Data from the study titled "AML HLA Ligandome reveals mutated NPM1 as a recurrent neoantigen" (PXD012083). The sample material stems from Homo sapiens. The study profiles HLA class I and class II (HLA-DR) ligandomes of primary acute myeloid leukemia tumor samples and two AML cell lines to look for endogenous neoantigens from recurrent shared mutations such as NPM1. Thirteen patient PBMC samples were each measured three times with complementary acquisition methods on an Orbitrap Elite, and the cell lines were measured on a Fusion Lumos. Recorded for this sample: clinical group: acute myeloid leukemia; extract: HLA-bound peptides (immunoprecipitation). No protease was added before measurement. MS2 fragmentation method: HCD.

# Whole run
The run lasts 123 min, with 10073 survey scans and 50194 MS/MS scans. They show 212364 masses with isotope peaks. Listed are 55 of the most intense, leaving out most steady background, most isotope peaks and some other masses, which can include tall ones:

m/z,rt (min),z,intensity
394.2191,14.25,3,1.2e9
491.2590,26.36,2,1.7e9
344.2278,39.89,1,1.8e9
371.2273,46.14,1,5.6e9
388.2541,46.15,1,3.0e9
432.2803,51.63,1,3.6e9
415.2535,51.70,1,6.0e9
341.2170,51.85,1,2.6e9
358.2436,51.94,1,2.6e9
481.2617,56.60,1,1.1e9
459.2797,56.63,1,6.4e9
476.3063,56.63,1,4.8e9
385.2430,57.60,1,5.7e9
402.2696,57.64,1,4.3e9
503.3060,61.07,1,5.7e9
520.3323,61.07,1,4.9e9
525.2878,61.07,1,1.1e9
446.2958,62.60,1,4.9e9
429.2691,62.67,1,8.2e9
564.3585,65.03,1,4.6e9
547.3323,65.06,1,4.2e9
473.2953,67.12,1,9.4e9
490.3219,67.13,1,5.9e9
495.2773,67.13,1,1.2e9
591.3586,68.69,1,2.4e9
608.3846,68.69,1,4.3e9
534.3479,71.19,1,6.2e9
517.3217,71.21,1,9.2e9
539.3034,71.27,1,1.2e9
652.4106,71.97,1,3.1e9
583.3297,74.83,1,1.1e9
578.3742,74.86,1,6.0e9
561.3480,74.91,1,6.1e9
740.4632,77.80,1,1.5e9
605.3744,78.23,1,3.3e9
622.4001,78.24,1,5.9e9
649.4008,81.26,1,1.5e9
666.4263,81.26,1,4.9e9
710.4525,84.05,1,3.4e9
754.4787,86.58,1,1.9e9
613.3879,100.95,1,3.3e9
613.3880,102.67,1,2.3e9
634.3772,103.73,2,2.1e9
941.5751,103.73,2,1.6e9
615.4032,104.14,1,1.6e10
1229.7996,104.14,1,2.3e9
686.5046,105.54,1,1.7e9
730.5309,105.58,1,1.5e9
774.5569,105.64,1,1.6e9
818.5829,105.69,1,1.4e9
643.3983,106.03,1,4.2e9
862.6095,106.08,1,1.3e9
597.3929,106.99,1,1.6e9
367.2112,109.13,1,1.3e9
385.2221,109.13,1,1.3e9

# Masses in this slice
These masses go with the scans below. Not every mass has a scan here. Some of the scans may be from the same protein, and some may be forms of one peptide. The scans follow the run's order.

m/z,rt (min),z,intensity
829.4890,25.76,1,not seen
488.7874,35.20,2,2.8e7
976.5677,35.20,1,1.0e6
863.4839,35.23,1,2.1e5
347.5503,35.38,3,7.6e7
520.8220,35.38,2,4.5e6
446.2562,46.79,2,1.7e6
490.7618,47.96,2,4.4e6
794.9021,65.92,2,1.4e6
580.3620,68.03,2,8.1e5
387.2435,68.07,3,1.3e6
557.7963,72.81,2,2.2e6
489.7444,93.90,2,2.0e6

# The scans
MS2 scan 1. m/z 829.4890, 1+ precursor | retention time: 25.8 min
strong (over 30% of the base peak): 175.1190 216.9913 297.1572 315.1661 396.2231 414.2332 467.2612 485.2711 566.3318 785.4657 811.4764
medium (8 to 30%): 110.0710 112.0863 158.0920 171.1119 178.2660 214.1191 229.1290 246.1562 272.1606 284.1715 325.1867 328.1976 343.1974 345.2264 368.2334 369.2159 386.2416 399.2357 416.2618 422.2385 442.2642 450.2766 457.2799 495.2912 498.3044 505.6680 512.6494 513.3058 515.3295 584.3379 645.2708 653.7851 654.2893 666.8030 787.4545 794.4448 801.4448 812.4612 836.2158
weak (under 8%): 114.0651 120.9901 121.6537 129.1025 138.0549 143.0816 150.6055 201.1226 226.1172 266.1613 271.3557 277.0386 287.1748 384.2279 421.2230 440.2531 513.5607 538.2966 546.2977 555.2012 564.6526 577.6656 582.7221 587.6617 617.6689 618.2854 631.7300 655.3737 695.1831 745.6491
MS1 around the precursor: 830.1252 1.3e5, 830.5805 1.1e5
Assigned peaks: 112.0863 immonium R-NH3, 143.0816 b(2), 171.1119 internal VA, 175.1190 y(1), 201.1226 internal TV, 214.1191 b(3), 246.1562 y(2), 272.1606 internal ATV, 297.1572 b(4)-H2O, 315.1661 b(4), 343.1974 internal AATV, 345.2264 y(3), 386.2416 a(5), 396.2231 b(5)-H2O, 399.2357 y(4)-NH3, 414.2332 b(5), 416.2618 y(4), 457.2799 a(6), 467.2612 b(6)-H2O, 485.2711 b(6), 498.3044 y(5)-NH3, 515.3295 y(5), 566.3318 b(7)-H2O, 584.3379 b(7), 655.3737 b(8), 811.4764 parent-H2O, 812.4612 parent-NH3
Plausible peptides:
- AAATVAVAR | 0.99

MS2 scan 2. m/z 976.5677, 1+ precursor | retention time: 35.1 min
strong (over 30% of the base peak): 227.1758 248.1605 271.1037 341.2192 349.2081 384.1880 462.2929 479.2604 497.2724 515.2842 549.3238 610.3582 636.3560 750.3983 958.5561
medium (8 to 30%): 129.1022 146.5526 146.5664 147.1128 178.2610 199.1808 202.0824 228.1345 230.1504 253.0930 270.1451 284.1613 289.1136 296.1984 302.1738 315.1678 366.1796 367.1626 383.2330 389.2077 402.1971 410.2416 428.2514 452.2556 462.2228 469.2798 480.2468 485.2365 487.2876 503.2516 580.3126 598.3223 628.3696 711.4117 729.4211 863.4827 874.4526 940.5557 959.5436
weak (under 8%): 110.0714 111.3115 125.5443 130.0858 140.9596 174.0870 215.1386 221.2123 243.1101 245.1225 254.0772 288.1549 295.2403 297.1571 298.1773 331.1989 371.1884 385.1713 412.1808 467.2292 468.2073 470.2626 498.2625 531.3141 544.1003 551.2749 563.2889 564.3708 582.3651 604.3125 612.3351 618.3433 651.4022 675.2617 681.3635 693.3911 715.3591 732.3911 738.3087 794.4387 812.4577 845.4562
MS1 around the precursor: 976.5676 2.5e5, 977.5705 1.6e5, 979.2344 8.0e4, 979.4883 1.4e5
Assigned peaks: 129.1022 y(1)-H2O, 147.1128 y(1), 174.0870 internal NS-CO, 199.1808 a(2), 202.0824 internal NS, 215.1386 internal IT, 227.1758 b(2), 228.1345 internal IN, 230.1504 y(2)-H2O, 248.1605 y(2), 270.1451 internal SSI-H2O, 271.1037 internal NSS-H2O, 284.1613 internal SIT-H2O, 288.1549 internal SSI, 289.1136 internal NSS, 297.1571 internal INS-H2O, 302.1738 internal SIT, 315.1678 internal INS, 331.1989 y(3)-H2O, 341.2192 b(3), 349.2081 y(3), 402.1971 internal INSS, 410.2416 b(4)-H2O, 428.2514 b(4), 462.2929 y(4), 487.2876 a(5), 497.2724 b(5)-H2O, 498.2625 b(5)-NH3, 515.2842 b(5), 531.3141 y(5)-H2O, 549.3238 y(5), 610.3582 b(6)-H2O, 618.3433 y(6)-H2O, 628.3696 b(6), 636.3560 y(6), 711.4117 b(7)-H2O, 729.4211 b(7), 732.3911 y(7)-H2O, 750.3983 y(7), 812.4577 b(8)-H2O, 863.4827 y(8), 958.5561 parent-H2O, 959.5436 parent-NH3
Plausible peptides:
- IINSSITTK | 0.99

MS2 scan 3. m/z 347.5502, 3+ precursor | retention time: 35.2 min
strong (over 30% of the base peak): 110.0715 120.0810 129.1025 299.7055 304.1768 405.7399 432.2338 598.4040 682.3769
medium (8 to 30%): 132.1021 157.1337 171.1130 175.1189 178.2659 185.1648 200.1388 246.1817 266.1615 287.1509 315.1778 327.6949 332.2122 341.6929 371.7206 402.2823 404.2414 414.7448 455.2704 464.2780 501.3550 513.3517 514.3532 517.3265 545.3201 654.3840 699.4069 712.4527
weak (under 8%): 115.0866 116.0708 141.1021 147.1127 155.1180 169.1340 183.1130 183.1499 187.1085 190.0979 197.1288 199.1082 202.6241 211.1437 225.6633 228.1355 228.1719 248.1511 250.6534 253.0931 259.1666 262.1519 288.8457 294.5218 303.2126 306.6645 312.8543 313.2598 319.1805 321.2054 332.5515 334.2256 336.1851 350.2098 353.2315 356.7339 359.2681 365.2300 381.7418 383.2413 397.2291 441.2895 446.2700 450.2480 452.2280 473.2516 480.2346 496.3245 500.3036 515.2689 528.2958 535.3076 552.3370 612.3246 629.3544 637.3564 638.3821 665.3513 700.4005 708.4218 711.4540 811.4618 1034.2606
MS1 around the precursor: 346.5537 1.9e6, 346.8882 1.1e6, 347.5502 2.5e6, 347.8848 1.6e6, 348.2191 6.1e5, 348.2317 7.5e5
Assigned peaks: 110.0715 immonium H, 120.0810 immonium F, 132.1021 y(1), 287.1509 b(2)-NH3, 304.1768 b(2), 341.6929 b(5)^2+, 359.2681 y(3), 365.2300 internal HKV, 397.2291 b(6)-NH3^2+, 404.2414 a(3), 405.7399 b(6)^2+, 432.2338 b(3), 446.2700 b(7)-H2O^2+, 455.2704 b(7)^2+, 496.3245 y(4), 517.3265 a(4), 528.2958 b(4)-NH3, 535.3076 internal RQIH, 545.3201 b(4), 654.3840 a(5), 665.3513 b(5)-NH3, 682.3769 b(5)
Plausible peptides:
- FRQIHKVL | 0.99

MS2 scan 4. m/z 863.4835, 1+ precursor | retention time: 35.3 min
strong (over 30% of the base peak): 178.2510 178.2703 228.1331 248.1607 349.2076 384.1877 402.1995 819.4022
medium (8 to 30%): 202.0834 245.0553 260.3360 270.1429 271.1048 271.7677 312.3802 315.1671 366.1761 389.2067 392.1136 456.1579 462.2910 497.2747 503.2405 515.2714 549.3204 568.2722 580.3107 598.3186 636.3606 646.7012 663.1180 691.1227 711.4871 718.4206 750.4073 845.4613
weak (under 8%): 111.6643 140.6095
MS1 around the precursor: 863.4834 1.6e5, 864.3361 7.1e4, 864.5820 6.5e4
Against scan 2, the neutral mass is about 113.08 Da lighter. Shared peaks include scan 2's y(2), y(3), y(4), y(5), y(6) and y(7). Moved by the same mass: that scan's b(3) to 228.1331 (b(2) here), b(4) to 315.1671 (b(3) here), b(5) to 402.1995 (b(4) here).
Assigned peaks: 202.0834 internal NS, 228.1331 b(2), 248.1607 y(2), 315.1671 b(3), 349.2076 y(3), 384.1877 b(4)-H2O, 389.2067 internal SSIT, 402.1995 b(4), 462.2910 y(4), 497.2747 b(5)-H2O, 549.3204 y(5), 598.3186 b(6)-H2O, 636.3606 y(6), 750.4073 y(7), 845.4613 parent-H2O
Plausible peptides:
- INSSITTK | 0.99

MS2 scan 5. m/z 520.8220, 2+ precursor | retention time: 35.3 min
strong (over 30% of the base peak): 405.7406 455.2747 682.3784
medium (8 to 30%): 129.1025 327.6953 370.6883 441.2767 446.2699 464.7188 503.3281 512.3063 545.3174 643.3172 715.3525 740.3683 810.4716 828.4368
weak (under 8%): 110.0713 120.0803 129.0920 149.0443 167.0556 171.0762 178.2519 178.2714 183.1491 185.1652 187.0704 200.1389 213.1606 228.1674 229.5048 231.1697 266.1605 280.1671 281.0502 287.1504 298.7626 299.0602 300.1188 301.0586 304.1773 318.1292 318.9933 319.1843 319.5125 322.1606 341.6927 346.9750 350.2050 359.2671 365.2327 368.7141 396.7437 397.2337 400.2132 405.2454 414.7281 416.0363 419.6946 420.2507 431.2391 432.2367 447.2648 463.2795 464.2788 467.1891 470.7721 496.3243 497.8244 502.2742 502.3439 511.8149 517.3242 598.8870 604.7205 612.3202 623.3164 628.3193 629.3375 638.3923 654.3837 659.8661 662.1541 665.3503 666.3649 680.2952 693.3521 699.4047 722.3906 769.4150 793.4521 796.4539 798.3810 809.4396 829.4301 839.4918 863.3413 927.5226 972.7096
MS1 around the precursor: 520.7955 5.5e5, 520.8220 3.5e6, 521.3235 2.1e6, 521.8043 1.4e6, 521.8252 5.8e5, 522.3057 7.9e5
Same neutral mass as scan 3, in a different charge state and at about the same time. Recurring here: scan 3's b(3), b(4), b(5), b(5)^2+, b(6)^2+, b(7)^2+, y(3) and y(4).
Assigned peaks: 110.0713 immonium H, 120.0803 immonium F, 213.1606 y(2)-H2O, 231.1697 y(2), 266.1605 internal HK, 287.1504 b(2)-NH3, 304.1773 b(2), 341.6927 b(5)^2+, 359.2671 y(3), 365.2327 internal HKV, 405.7406 b(6)^2+, 432.2367 b(3), 446.2699 b(7)-H2O^2+, 455.2747 b(7)^2+, 496.3243 y(4), 511.8149 parent-H2O^2+, 512.3063 parent-NH3^2+, 517.3242 a(4), 545.3174 b(4), 654.3837 a(5), 665.3503 b(5)-NH3, 682.3784 b(5), 793.4521 b(6)-NH3, 810.4716 b(6)
Plausible peptides:
- FRQIHKVL | 0.98

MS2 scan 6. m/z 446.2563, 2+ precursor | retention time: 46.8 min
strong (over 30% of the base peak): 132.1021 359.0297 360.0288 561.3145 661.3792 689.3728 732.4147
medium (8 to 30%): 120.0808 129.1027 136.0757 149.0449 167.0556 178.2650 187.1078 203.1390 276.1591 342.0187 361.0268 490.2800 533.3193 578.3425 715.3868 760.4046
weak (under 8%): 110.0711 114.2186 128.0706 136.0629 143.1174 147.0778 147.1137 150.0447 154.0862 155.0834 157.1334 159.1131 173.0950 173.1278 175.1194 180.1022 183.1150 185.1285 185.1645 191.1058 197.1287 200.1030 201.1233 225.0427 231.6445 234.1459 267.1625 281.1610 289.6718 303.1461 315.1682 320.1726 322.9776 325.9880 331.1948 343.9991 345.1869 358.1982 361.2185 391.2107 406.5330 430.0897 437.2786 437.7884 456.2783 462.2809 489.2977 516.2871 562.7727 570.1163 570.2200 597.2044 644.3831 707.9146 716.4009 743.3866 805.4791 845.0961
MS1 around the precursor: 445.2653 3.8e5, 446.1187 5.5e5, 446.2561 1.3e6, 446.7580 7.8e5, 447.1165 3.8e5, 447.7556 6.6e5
Assigned peaks: 132.1021 y(1), 136.0757 immonium Y, 185.1285 y(2)-H2O, 203.1390 y(2), 281.1610 b(5)^2+, 303.1461 b(2)-NH3, 320.1726 b(2), 331.1948 y(3), 345.1869 b(6)^2+, 391.2107 b(3), 462.2809 a(4), 490.2800 b(4), 533.3193 a(5), 561.3145 b(5), 661.3792 a(6), 689.3728 b(6), 732.4147 a(7), 743.3866 b(7)-NH3, 760.4046 b(7)
Plausible peptides:
- YRAVAQAL | 0.99

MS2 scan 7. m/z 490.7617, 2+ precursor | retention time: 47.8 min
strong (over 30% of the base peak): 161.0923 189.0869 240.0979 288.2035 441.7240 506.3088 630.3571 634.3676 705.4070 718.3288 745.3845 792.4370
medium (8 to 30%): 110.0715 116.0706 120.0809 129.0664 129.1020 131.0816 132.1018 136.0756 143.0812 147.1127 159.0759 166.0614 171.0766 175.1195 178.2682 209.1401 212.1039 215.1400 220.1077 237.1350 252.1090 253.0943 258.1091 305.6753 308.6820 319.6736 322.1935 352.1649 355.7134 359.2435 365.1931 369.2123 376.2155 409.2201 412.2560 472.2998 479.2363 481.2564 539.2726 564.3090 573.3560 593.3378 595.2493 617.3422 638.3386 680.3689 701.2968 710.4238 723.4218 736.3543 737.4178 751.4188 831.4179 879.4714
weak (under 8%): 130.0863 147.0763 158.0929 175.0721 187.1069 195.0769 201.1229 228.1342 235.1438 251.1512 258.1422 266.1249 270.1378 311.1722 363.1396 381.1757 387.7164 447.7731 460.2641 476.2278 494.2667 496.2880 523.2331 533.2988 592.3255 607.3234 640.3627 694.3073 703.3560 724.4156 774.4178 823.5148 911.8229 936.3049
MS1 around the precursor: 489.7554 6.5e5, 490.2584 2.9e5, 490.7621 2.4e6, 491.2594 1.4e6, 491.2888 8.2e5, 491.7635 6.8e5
Assigned peaks: 120.0809 immonium F, 158.0929 y(1)-NH3, 161.0923 a(2), 171.0766 b(2)-H2O, 175.1195 y(1), 189.0869 b(2), 258.1091 b(3)-H2O, 288.2035 y(2), 359.2435 y(3), 387.7164 y(7)-H2O^2+, 506.3088 y(4), 617.3422 y(5)-NH3, 634.3676 y(5), 705.4070 y(6), 774.4178 y(7)-H2O, 792.4370 y(7), 879.4714 y(8)
Plausible peptides:
- TSSAQFALR | 0.99

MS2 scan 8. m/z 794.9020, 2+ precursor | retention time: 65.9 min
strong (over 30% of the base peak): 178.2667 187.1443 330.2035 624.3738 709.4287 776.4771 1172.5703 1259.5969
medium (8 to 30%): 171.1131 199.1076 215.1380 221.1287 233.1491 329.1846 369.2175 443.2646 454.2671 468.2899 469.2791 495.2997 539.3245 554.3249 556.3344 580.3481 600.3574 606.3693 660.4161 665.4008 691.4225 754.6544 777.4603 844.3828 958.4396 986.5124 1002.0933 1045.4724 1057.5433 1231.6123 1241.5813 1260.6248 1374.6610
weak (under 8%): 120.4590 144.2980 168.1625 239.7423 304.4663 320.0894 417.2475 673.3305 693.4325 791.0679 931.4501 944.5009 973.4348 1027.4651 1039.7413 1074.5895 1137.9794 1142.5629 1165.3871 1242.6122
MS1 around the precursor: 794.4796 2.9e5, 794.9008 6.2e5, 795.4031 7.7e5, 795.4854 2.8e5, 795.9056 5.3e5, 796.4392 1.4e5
Assigned peaks: 187.1443 a(2), 215.1380 b(2), 233.1491 y(2), 329.1846 b(3), 330.2035 y(3), 986.5124 b(8), 1057.5433 b(9), 1172.5703 b(10), 1231.6123 a(11), 1241.5813 b(11)-H2O, 1242.6122 y(11)-H2O, 1259.5969 b(11), 1260.6248 y(11), 1374.6610 y(12)
Plausible peptides:
- TINPRFQEADSPTL | 0.99

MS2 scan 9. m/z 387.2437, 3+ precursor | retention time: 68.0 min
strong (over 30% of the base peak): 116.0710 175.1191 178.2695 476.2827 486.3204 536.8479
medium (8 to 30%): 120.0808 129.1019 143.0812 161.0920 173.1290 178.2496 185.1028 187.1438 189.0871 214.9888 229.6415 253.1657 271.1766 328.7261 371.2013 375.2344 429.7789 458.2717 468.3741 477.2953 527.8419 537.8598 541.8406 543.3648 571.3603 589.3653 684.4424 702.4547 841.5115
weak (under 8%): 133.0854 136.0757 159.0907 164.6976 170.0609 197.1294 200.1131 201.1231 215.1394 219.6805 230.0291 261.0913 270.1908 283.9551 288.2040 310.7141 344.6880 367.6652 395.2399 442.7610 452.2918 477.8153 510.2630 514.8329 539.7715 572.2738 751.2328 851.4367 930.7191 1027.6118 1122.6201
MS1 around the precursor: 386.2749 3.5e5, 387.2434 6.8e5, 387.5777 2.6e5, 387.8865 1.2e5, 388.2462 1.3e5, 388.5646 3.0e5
Assigned peaks: 161.0920 a(2), 173.1290 internal SL-CO, 175.1191 y(1), 187.1438 internal TI-CO, 189.0871 b(2), 197.1294 internal TI-H2O, 201.1231 internal SL, 215.1394 internal TI, 229.6415 b(4)^2+, 270.1908 y(2)-H2O, 271.1766 y(2)-NH3, 288.2040 y(2), 375.2344 y(3), 429.7789 y(7)^2+, 458.2717 b(4), 476.2827 y(4), 477.8153 y(8)-NH3^2+, 486.3204 y(8)^2+, 527.8419 y(9)-H2O^2+, 536.8479 y(9)^2+, 543.3648 a(5), 571.3603 b(5), 589.3653 y(5), 684.4424 b(6), 702.4547 y(6)
Plausible peptides:
- STIRLLTSLR | 0.99

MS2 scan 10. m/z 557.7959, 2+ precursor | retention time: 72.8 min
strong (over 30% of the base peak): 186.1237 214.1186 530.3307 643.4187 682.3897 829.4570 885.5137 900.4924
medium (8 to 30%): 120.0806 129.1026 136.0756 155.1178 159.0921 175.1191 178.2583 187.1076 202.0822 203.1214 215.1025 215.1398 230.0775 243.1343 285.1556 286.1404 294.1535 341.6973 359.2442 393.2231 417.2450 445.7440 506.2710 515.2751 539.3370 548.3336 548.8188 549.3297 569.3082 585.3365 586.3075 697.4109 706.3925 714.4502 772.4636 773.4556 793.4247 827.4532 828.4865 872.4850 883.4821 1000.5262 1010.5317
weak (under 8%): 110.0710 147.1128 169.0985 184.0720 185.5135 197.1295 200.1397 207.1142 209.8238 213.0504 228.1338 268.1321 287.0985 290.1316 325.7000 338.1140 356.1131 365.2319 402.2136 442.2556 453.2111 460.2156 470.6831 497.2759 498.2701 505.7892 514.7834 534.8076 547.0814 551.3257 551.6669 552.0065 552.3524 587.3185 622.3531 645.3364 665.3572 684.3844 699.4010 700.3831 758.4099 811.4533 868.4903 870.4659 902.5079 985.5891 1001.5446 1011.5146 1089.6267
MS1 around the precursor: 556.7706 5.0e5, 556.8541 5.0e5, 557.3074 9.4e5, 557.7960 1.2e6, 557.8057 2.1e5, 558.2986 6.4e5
Assigned peaks: 202.0822 a(2), 213.0504 b(2)-NH3, 230.0775 b(2), 243.1343 y(2)-H2O, 287.0985 b(3), 417.2450 y(3), 530.3307 y(4), 643.4187 y(5), 714.4502 y(6), 811.4533 y(7)-NH3, 828.4865 y(7), 868.4903 y(8)-NH3, 885.5137 y(8), 1000.5262 y(9)
Plausible peptides:
- NDGNAILREI | 0.99

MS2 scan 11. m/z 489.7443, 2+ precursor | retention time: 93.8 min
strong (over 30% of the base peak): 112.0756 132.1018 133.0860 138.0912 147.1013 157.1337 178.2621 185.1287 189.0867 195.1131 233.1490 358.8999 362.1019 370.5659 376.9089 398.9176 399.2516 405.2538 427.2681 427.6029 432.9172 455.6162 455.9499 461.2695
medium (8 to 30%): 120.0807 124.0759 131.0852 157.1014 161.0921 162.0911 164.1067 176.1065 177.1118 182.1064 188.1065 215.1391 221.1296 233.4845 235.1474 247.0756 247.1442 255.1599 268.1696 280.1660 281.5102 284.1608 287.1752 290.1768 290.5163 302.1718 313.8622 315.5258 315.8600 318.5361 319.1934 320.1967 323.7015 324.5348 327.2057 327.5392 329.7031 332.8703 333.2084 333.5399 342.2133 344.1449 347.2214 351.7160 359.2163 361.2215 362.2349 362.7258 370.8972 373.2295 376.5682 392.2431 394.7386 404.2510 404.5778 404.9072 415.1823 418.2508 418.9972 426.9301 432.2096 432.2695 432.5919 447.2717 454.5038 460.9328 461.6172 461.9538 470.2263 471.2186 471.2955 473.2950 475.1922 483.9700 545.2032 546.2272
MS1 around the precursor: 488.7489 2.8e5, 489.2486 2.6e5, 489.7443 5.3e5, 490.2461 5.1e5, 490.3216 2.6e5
Assigned peaks: 132.1018 y(1), 157.1337 a(2), 185.1287 b(2), 215.1391 y(2)-H2O, 233.1490 y(2), 302.1718 y(3)-H2O, 415.1823 b(4), 546.2272 b(5)
Plausible peptides:
- ALDDMISTL | 0.75
- other | 0.25

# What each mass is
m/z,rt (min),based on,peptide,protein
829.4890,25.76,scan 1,AAATVAVAR,ZFR
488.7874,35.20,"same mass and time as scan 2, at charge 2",IINSSITTK,CCT3
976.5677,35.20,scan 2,IINSSITTK,CCT3
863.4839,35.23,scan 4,INSSITTK,CCT3
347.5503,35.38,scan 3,FRQIHKVL,ZFR
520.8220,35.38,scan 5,FRQIHKVL,ZFR
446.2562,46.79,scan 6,YRAVAQAL,CCT3
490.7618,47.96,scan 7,TSSAQFALR,ZFR
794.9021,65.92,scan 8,TINPRFQEADSPTL,ITGB7
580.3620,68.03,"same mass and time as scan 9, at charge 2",STIRLLTSLR,CCT3
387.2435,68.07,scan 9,STIRLLTSLR,CCT3
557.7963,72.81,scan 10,NDGNAILREI,CCT3
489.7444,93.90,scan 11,ALDDMISTL (uncertain),"CCT3, if the peptide is right"

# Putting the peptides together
- Scans 1, 3, 5 and 7: 3 peptides of Zinc finger RNA-binding protein (ZFR, Q96KR1). These scans cover residues 83-91, 1011-1019 and 1023-1030 of its 1074 residues.
- Scans 2, 4, 6, 9 and 10: 5 peptides of T-complex protein 1 subunit gamma (CCT3, P49368). These scans cover residues 61-70, 155-163, 437-444 and 458-467 of its 545 residues. Scan 11 may belong here too.